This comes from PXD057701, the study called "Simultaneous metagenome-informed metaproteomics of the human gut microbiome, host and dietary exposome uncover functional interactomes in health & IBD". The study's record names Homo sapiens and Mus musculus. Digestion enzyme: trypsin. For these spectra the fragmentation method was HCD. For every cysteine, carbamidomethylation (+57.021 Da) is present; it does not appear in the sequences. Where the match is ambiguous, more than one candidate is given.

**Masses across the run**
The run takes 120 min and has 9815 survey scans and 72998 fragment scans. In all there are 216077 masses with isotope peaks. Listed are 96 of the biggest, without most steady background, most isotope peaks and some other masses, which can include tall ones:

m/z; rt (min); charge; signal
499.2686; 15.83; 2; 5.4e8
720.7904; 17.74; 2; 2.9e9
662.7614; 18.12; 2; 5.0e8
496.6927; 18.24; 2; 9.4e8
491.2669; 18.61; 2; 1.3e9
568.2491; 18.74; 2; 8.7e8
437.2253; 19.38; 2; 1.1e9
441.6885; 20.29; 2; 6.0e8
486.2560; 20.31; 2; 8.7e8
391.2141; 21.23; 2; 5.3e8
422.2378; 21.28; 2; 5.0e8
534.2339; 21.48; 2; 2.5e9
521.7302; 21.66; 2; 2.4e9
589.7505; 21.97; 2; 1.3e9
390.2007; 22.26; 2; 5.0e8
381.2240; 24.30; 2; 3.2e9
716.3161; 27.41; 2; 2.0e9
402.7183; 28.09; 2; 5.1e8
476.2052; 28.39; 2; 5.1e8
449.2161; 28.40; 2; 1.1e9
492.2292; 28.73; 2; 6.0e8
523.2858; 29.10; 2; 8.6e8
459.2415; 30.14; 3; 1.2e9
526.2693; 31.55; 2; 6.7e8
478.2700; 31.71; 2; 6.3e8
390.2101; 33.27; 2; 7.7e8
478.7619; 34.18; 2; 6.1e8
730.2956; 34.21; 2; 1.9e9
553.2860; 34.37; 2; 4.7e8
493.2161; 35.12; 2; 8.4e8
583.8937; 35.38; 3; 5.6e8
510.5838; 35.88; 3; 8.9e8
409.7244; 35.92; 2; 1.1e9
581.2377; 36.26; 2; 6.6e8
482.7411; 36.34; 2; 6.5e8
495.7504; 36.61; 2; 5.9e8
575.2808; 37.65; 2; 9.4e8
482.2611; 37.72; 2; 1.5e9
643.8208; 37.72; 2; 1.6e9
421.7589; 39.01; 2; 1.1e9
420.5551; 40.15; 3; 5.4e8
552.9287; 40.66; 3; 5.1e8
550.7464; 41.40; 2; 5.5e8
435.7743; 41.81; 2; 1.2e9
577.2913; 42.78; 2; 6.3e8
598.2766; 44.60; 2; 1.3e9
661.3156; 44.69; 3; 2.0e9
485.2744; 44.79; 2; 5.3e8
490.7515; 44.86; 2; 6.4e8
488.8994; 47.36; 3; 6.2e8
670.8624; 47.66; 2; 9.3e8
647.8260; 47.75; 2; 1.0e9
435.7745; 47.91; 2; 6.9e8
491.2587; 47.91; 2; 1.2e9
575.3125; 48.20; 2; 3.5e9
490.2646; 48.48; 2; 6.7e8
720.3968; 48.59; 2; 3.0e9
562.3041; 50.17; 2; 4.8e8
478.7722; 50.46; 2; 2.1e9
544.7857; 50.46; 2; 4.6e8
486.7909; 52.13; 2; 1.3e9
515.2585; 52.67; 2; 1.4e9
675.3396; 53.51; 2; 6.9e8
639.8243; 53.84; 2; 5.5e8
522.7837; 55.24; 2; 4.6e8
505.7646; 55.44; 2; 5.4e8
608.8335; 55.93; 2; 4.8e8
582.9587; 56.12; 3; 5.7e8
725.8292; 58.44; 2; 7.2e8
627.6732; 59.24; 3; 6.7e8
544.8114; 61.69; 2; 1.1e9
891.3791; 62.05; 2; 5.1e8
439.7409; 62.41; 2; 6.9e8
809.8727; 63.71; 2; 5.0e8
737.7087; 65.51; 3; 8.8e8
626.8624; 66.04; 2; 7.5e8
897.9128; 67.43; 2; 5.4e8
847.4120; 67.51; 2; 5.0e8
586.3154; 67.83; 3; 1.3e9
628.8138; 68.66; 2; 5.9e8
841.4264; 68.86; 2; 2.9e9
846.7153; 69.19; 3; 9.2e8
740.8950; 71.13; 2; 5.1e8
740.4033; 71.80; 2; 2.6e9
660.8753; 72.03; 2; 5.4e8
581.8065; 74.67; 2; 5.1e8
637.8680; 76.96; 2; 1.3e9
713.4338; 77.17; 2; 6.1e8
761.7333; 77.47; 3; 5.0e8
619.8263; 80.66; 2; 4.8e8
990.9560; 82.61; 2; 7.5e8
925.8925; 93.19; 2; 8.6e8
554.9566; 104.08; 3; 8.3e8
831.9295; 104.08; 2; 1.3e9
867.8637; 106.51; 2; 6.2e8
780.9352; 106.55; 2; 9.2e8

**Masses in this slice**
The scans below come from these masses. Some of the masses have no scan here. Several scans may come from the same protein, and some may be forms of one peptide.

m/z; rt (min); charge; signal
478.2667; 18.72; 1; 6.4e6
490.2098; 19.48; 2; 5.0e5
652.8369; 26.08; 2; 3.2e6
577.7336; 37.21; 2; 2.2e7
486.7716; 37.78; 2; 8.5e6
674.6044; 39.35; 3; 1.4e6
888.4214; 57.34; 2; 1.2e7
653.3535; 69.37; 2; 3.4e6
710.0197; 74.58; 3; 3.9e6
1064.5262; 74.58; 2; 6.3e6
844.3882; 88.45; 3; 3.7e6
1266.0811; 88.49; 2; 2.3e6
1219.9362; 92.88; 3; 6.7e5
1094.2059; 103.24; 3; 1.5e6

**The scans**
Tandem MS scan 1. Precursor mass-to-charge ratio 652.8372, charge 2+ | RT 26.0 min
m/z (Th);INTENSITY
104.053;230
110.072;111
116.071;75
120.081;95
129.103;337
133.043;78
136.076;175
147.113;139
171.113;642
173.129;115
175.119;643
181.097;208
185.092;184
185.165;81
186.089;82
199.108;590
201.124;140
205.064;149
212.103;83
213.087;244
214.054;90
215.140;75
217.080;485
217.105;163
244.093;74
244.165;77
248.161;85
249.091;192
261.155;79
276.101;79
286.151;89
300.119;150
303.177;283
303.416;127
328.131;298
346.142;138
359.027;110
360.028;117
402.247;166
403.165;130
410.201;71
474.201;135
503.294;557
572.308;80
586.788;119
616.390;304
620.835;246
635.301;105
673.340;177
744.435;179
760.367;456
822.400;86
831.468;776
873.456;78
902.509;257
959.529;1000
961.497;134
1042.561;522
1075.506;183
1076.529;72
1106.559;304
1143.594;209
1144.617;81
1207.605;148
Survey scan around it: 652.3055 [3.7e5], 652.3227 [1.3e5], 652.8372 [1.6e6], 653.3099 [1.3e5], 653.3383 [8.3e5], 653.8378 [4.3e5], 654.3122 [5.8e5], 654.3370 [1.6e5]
Likeliest peptide: PTM[+15.9949]GASQITVQR 99%
Protein: Pancreatic lipase-related protein 2 (Pnliprp2, P17892, Mus musculus)
Matched peaks: 104.053 (imm. M), 171.113 (a(2)+), 173.129 (internal TV-CO), 175.119 (y(1)+), 181.097 (b(2)-H2O+), 199.108 (b(2)+), 201.124 (internal TV), 205.064 (internal M[+15.9949]G), 215.140 (internal IT), 249.091 (internal TM[+15.9949]), 276.101 (internal M[+15.9949]GA), 286.151 (y(2)-NH3+), 303.177 (y(2)+), 328.131 (b(3)-H2O+), 346.142 (b(3)+), 402.247 (y(3)+), 403.165 (b(4)+), 410.201 (b(5)-CH4SO+), 474.201 (b(5)+), 503.294 (y(4)+), 620.835 (p-CH4SO++), 744.435 (y(6)+), 831.468 (y(7)+), 902.509 (y(8)+), 959.529 (y(9)+), 1042.561 (y(10)-CH4SO+), 1106.559 (y(10)+), 1207.605 (y(11)+)

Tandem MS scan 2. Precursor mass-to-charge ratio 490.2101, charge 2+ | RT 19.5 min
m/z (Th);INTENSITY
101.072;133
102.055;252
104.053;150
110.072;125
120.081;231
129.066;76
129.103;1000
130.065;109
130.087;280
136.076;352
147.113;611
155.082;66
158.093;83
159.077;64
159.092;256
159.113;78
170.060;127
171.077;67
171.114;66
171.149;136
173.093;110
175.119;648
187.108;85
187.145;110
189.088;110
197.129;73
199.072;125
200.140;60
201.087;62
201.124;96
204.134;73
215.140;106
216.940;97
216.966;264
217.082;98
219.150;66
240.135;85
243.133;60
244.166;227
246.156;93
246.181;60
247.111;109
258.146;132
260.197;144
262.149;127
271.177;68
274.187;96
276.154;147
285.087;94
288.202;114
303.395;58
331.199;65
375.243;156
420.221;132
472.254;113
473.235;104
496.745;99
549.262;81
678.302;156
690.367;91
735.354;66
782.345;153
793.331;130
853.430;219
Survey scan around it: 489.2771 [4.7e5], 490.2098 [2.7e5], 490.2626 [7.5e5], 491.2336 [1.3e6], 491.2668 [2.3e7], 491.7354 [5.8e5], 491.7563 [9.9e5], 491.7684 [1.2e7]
Likeliest peptide: WDEEASSR 95%
Protein: 1-phosphatidylinositol 4,5-bisphosphate phosphodiesterase beta-3 (Plcb3, P51432, Mus musculus)
Matched peaks: 102.055 (imm. E), 158.093 (y(1)-NH3+), 159.092 (imm. W), 175.119 (y(1)+), 262.149 (y(2)+), 420.221 (y(4)+), 549.262 (y(5)+), 678.302 (y(6)+), 793.331 (y(7)+)

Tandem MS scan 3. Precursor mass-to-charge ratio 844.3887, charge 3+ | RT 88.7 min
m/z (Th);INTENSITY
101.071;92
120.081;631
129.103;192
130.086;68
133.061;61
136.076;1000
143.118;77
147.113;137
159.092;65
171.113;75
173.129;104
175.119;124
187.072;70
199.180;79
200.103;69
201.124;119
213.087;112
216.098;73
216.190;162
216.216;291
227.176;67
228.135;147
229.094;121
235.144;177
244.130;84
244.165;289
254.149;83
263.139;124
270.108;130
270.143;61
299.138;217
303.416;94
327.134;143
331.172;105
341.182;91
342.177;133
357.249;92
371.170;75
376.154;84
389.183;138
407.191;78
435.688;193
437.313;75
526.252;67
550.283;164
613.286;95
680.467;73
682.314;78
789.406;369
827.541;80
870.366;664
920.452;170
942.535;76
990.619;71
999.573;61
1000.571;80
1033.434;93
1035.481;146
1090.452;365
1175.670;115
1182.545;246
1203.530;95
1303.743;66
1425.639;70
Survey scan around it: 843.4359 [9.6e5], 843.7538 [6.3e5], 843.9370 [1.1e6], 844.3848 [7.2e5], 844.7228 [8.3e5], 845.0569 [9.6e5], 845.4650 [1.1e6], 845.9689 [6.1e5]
Likeliest peptide: YYASSILNPDGFLGYPCSSYEK 90%
Protein: Pancreatic lipase-related protein 2 (Pnliprp2, P17892, Mus musculus)
Matched peaks: 120.081 (imm. F), 129.103 (y(1)-H2O+), 130.086 (y(1)-NH3+), 136.076 (imm. Y), 147.113 (y(1)+), 270.108 (internal PDG), 299.138 (a(2)+), 327.134 (b(2)+), 435.688 (y(7)++), 526.252 (y(4)+), 613.286 (y(5)+), 870.366 (y(7)+), 1033.434 (y(8)+), 1090.452 (y(9)+), 1203.530 (y(10)+)

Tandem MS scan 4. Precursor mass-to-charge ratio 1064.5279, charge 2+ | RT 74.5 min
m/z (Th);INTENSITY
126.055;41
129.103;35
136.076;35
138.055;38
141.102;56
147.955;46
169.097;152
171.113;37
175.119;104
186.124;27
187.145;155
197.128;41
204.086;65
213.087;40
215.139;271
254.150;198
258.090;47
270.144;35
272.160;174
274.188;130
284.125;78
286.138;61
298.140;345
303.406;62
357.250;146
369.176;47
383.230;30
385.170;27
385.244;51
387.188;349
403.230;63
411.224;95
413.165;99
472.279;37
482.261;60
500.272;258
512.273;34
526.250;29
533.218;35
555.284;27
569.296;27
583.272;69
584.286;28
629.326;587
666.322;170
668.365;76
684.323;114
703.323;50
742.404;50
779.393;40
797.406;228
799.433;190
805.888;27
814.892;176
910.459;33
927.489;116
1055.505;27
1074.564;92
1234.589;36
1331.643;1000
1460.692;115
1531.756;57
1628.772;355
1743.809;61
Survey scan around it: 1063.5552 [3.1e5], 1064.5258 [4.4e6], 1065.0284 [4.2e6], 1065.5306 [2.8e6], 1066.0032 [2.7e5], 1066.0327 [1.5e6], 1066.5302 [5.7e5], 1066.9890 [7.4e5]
Likeliest peptide: ITGLDPAEPCFQGLPEEVR 99%
Protein: Pancreatic lipase-related protein 2 (Pnliprp2, P17892, Mus musculus)
Matched peaks: 141.102 (internal PA-CO), 169.097 (internal PA), 171.113 (internal GL), 175.119 (y(1)+), 187.145 (a(2)+), 197.128 (b(2)-H2O+), 213.087 (internal DP), 215.139 (b(2)+), 254.150 (b(3)-H2O+), 258.090 (internal PC), 272.160 (b(3)+), 274.188 (y(2)+), 284.125 (internal DPA), 286.138 (internal GLD), 298.140 (internal PAE), 357.250 (a(4)+), 385.244 (b(4)+), 387.188 (internal TGLD), 403.230 (y(3)+), 413.165 (internal DPAE), 472.279 (a(5)+), 482.261 (b(5)-H2O+), 500.272 (b(5)+), 533.218 (internal PCFQ), 629.326 (y(5)+), 666.322 (y(11)++), 668.365 (b(7)+), 703.323 (internal PCFQGL), 742.404 (y(6)+), 779.393 (b(8)-H2O+), 797.406 (b(8)+), 799.433 (y(7)+), 805.888 (y(14)-H2O++), 814.892 (y(14)++), 910.459 (y(8)-NH3+), 927.489 (y(8)+), 1074.564 (y(9)+), 1234.589 (y(10)+), 1331.643 (y(11)+), 1460.692 (y(12)+), 1628.772 (y(14)+), 1743.809 (y(15)+)

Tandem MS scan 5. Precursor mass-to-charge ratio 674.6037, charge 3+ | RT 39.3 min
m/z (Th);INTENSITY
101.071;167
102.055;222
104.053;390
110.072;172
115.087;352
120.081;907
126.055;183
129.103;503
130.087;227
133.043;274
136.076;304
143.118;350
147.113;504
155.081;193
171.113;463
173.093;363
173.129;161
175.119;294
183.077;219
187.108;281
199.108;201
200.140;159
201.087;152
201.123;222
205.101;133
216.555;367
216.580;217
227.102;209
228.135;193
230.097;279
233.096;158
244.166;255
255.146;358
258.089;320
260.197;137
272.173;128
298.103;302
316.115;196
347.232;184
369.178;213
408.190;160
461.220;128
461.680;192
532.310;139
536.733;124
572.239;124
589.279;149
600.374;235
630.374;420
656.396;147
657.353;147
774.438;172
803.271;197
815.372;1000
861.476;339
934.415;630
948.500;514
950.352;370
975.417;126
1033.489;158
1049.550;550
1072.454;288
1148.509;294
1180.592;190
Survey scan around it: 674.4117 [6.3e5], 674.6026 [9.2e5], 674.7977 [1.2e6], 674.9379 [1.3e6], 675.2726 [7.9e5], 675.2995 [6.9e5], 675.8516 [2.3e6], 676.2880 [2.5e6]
Likeliest peptide: FQHN[+0.9840]DCFPCPEQGCPK 75%; or FQ[+0.9840]HNDCFPCPEQGCPK 20%
Protein: Pancreatic lipase-related protein 2 (Pnliprp2, P17892, Mus musculus)
Matched peaks for the first candidate: 101.071 (imm. Q), 102.055 (imm. E), 110.072 (imm. H), 120.081 (imm. F), 129.103 (y(1)-H2O+), 130.087 (y(1)-NH3+), 133.043 (imm. C(cam)), 147.113 (y(1)+), 244.166 (y(2)+), 408.190 (y(7)++), 461.220 (y(4)+), 536.733 (y(9)++), 589.279 (y(5)+), 803.271 (b(6)+), 815.372 (y(7)+), 950.352 (b(7)+), 975.417 (y(8)+), 1072.454 (y(9)+)

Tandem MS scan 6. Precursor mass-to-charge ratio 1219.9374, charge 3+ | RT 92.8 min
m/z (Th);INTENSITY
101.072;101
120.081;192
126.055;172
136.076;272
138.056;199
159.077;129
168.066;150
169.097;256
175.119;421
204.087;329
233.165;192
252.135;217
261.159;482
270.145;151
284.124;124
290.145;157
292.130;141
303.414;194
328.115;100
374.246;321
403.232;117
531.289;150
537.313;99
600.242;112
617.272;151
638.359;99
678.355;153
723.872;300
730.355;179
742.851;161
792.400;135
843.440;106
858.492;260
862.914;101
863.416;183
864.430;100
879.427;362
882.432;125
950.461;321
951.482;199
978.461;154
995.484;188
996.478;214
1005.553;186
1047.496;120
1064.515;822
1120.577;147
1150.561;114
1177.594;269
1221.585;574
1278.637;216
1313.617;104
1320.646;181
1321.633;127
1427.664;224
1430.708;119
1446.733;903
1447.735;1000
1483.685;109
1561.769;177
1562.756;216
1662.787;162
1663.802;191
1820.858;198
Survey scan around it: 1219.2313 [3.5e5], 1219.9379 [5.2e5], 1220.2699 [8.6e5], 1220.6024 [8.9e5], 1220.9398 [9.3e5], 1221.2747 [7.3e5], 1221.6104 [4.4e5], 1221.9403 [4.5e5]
Likeliest peptide: FLLYTNENPNNYQIISATDPATINASNFQLDR 99%
Protein: Pancreatic lipase-related protein 2 (Pnliprp2, P17892, Mus musculus)
Matched peaks: 101.072 (imm. Q), 120.081 (imm. F), 136.076 (imm. Y), 159.077 (internal SA), 169.097 (internal PA), 175.119 (y(1)+), 233.165 (a(2)+), 252.135 (internal PAT-H2O), 261.159 (b(2)+), 270.145 (internal PAT), 284.124 (internal DPA), 290.145 (y(2)+), 292.130 (internal YQ), 374.246 (b(3)+), 403.232 (y(3)+), 531.289 (y(4)+), 537.313 (b(4)+), 617.272 (internal PNNYQ), 638.359 (b(5)+), 678.355 (y(5)+), 723.872 (y(13)++), 730.355 (internal PNNYQI), 792.400 (y(6)+), 863.416 (b(7)-H2O+), 864.430 (b(7)-NH3+), 879.427 (y(7)+), 950.461 (y(8)+), 978.461 (b(8)-NH3+), 995.484 (b(8)+), 1047.496 (y(9)-NH3+), 1064.515 (y(9)+), 1177.594 (y(10)+), 1278.637 (y(11)+), 1320.646 (b(11)+), 1446.733 (y(13)+), 1447.735 (y(13)+ iso1), 1483.685 (b(12)+), 1561.769 (y(14)+), 1662.787 (y(15)+), 1663.802 (y(15)+ iso1), 1820.858 (y(17)+)

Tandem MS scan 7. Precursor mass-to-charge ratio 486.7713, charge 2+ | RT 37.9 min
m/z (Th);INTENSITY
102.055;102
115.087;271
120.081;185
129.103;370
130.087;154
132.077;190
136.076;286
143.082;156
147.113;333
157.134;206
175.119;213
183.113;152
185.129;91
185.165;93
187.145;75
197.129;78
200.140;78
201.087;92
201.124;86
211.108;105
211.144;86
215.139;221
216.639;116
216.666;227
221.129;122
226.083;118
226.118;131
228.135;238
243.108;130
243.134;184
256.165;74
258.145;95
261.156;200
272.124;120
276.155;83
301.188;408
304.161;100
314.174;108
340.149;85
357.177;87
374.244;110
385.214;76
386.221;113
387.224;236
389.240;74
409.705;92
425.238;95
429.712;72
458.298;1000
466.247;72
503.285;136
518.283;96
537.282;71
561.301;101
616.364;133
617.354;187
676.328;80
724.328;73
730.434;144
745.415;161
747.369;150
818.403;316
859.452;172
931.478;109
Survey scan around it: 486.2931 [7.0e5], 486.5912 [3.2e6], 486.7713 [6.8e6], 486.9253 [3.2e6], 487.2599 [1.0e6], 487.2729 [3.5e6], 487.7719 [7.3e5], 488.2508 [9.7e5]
Likeliest peptide: LNELENLK 95%
Matched peaks: 102.055 (imm. E), 129.103 (y(1)-H2O+), 130.087 (y(1)-NH3+), 147.113 (y(1)+), 200.140 (a(2)+), 211.108 (b(2)-NH3+), 228.135 (b(2)+), 340.149 (b(3)-NH3+), 357.177 (b(3)+), 374.244 (y(3)+), 503.285 (y(4)+), 616.364 (y(5)+), 745.415 (y(6)+), 859.452 (y(7)+)
Likely co-fragmented peptide: NQLVEIEK, charge 2, m/z 486.77; its peaks: 243.108 (b(2)+), 276.155 (y(2)+), 389.240 (y(3)+), 518.283 (y(4)+), 617.354 (y(5)+), 730.434 (y(6)+)

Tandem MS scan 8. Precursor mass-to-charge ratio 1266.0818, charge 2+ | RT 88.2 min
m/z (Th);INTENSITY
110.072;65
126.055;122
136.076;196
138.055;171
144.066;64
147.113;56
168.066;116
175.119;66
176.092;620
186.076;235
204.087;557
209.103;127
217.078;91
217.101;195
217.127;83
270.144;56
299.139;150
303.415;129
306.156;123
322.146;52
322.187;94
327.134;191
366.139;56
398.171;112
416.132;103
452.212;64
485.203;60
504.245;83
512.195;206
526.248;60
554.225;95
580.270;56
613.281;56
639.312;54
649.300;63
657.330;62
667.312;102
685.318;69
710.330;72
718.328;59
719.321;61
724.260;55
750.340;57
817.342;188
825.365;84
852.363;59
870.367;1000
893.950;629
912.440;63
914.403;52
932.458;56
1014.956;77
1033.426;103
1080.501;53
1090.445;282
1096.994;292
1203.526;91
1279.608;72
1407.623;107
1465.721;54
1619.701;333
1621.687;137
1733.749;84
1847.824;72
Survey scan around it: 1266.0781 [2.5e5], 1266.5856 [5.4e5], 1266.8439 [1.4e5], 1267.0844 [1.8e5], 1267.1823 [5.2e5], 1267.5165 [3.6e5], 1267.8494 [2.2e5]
The same neutral mass as scan 3, in a different charge state and at about the same time. Shared peaks include scan 3's b(2)+, y(1)+, y(4)+, y(5)+, y(7)+, y(8)+, y(9)+ and y(10)+.
Likeliest peptide: YYASSILNPDGFLGYPCSSYEK 99%
Protein: Pancreatic lipase-related protein 2 (Pnliprp2, P17892, Mus musculus)
Matched peaks: 136.076 (imm. Y), 147.113 (y(1)+), 299.139 (a(2)+), 327.134 (b(2)+), 398.171 (b(3)+), 485.203 (b(4)+), 526.248 (y(4)+), 554.225 (b(5)-H2O+), 613.281 (y(5)+), 667.312 (b(6)-H2O+), 685.318 (b(6)+), 724.260 (internal PCSSYE), 852.363 (y(7)-H2O+), 870.367 (y(7)+), 912.440 (b(8)+), 1033.426 (y(8)+), 1090.445 (y(9)+), 1203.526 (y(10)+), 1407.623 (y(12)+), 1619.701 (y(14)+), 1733.749 (y(15)+)

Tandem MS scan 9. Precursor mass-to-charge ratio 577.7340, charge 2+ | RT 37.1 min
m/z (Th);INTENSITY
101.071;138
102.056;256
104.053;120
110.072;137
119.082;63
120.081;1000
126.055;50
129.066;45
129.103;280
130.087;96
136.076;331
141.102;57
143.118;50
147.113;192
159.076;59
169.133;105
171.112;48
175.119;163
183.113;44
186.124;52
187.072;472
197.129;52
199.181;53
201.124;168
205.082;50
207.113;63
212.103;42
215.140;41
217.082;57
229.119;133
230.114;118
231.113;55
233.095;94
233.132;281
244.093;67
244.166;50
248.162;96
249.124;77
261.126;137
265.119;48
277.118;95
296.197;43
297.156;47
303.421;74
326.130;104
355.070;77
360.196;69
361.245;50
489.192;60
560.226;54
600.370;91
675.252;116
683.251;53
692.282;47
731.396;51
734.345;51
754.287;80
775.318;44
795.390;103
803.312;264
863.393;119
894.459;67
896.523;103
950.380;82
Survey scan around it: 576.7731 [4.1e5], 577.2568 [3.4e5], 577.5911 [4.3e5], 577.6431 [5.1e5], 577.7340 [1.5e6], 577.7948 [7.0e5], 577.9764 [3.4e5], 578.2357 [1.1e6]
Likeliest peptide: MGHYADQFEG 99%
Protein: Pancreatic lipase-related protein 2 (Pnliprp2, P17892, Mus musculus)
Matched peaks: 101.071 (imm. Q), 102.056 (imm. E), 104.053 (imm. M), 110.072 (imm. H), 120.081 (imm. F), 136.076 (imm. Y), 187.072 (y(2)-H2O+), 205.082 (y(2)+), 326.130 (b(3)+), 489.192 (b(4)+), 560.226 (b(5)+), 675.252 (b(6)+), 775.318 (a(7)+), 803.312 (b(7)+), 950.380 (b(8)+)

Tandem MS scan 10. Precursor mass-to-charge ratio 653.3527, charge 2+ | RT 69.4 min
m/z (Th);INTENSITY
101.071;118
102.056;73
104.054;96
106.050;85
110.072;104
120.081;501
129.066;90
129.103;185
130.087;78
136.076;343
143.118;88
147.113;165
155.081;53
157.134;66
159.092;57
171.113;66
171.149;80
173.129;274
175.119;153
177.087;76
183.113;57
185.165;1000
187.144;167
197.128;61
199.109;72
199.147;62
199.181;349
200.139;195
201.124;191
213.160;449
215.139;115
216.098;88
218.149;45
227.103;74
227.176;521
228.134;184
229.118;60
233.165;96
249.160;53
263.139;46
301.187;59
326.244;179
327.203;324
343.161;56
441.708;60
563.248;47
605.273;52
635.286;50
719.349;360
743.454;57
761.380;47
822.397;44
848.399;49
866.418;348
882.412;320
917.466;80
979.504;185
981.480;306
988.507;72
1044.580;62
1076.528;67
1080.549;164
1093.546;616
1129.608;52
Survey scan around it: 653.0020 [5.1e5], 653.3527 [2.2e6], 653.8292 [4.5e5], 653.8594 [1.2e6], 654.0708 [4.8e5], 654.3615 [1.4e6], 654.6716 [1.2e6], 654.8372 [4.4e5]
Likeliest peptide: VINLFRPTMGAS 99%
Protein: Pancreatic lipase-related protein 2 (Pnliprp2, P17892, Mus musculus)
Matched peaks: 101.071 (internal GA-CO), 104.054 (imm. M), 106.050 (y(1)+), 120.081 (imm. F), 129.066 (internal GA), 171.113 (internal PT-CO), 177.087 (y(2)+), 185.165 (a(2)+), 199.109 (internal PT), 200.139 (internal IN-CO), 213.160 (b(2)+), 216.098 (y(3)-H2O+), 228.134 (internal IN), 327.203 (b(3)+), 563.248 (y(6)+), 719.349 (y(7)+), 743.454 (b(6)+), 848.399 (y(8)-H2O+), 866.418 (y(8)+), 979.504 (y(9)+), 1076.528 (y(10)-NH3+), 1093.546 (y(10)+), 1129.608 (b(10)+)

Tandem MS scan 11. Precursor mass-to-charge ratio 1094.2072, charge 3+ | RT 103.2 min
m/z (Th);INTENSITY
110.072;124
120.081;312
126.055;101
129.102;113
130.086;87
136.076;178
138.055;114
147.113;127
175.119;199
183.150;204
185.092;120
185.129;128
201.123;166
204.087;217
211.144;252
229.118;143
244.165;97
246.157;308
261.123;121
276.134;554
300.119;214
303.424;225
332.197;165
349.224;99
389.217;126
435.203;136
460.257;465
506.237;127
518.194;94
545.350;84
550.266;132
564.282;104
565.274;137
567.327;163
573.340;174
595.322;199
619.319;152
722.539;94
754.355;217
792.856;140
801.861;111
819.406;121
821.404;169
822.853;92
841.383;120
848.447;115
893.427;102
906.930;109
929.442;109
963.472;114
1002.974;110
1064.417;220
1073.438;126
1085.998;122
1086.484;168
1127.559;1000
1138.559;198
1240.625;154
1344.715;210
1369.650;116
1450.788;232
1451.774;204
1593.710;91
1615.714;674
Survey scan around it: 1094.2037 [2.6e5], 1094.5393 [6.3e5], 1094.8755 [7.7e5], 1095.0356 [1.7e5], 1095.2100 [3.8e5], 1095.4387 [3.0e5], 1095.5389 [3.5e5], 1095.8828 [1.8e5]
Likeliest peptide: LDPSDAM[+15.9949]FVDVIHTDSAPIIPYLGFGMSQK 60%
Protein: Pancreatic lipase-related protein 2 (Pnliprp2, P17892, Mus musculus), if the peptide is right
Matched peaks: 110.072 (imm. H), 120.081 (imm. F), 129.102 (y(1)-H2O+), 130.086 (y(1)-NH3+), 136.076 (imm. Y), 147.113 (y(1)+), 201.123 (a(2)+), 229.118 (b(2)+), 300.119 (internal DPS), 518.194 (internal PSDAM[+15.9949]), 550.266 (y(5)+), 564.282 (y(10)++), 754.355 (y(7)+), 1127.559 (y(10)+), 1450.788 (y(13)+)

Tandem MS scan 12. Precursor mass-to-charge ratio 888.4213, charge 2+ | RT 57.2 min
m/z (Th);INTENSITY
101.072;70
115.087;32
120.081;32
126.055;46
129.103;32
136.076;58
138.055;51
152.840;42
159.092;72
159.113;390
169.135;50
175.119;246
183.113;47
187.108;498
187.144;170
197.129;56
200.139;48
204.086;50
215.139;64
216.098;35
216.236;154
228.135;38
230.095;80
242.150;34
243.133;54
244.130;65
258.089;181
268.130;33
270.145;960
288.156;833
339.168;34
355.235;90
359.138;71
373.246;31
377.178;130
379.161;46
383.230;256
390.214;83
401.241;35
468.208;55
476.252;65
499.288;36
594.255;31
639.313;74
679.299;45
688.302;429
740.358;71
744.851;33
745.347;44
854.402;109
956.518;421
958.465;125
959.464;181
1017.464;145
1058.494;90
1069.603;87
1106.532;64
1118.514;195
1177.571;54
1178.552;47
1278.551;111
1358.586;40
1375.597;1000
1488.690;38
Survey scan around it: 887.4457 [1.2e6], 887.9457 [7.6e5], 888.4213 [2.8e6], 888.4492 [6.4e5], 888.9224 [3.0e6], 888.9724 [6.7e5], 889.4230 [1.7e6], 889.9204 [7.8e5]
Likeliest peptide: SVTLPCTYNTYVSDR 99%
Protein: Cell surface A33 antigen (Gpa33, Q9JKA5, Mus musculus)
Matched peaks: 136.076 (imm. Y), 159.113 (a(2)+), 175.119 (y(1)+), 187.108 (b(2)+), 187.144 (internal TL-CO), 197.129 (internal TL-H2O), 215.139 (internal TL), 216.098 (internal NT), 270.145 (b(3)-H2O+), 288.156 (b(3)+), 359.138 (internal PCT), 373.246 (a(4)+), 377.178 (y(3)+), 379.161 (internal TYN), 383.230 (b(4)-H2O+), 401.241 (b(4)+), 476.252 (y(4)+), 639.313 (y(5)+), 679.299 (y(11)-H2O++), 688.302 (y(11)++), 740.358 (y(6)+), 744.851 (y(12)++), 745.347 (y(12)++ iso1), 854.402 (y(7)+), 1017.464 (y(8)+), 1118.514 (y(9)+), 1278.551 (y(10)+), 1375.597 (y(11)+), 1488.690 (y(12)+)

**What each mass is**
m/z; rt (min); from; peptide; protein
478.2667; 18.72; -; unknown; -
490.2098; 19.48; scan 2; WDEEASSR; Plcb3
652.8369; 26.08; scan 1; PTM[+15.9949]GASQITVQR; Pnliprp2
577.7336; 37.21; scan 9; MGHYADQFEG; Pnliprp2
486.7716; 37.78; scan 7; LNELENLK; -
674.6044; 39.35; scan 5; FQHN[+0.9840]DCFPCPEQGCPK (site uncertain); Pnliprp2
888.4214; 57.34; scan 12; SVTLPCTYNTYVSDR; Gpa33
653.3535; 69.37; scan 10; VINLFRPTMGAS; Pnliprp2
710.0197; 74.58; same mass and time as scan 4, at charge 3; ITGLDPAEPCFQGLPEEVR; Pnliprp2
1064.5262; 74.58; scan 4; ITGLDPAEPCFQGLPEEVR; Pnliprp2
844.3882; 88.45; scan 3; YYASSILNPDGFLGYPCSSYEK; Pnliprp2
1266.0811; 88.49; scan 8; YYASSILNPDGFLGYPCSSYEK; Pnliprp2
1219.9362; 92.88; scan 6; FLLYTNENPNNYQIISATDPATINASNFQLDR; Pnliprp2
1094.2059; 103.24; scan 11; LDPSDAM[+15.9949]FVDVIHTDSAPIIPYLGFGMSQK (uncertain); Pnliprp2, if the peptide is right

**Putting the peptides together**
- Scans 1, 3, 4, 5, 6, 8, 9 and 10: 7 peptides of Pancreatic lipase-related protein 2 (Pnliprp2, P17892, Mus musculus). These scans cover residues 69-100, 204-222, 301-348 and 439-456 of its 482 residues. Scan 11 may belong here too.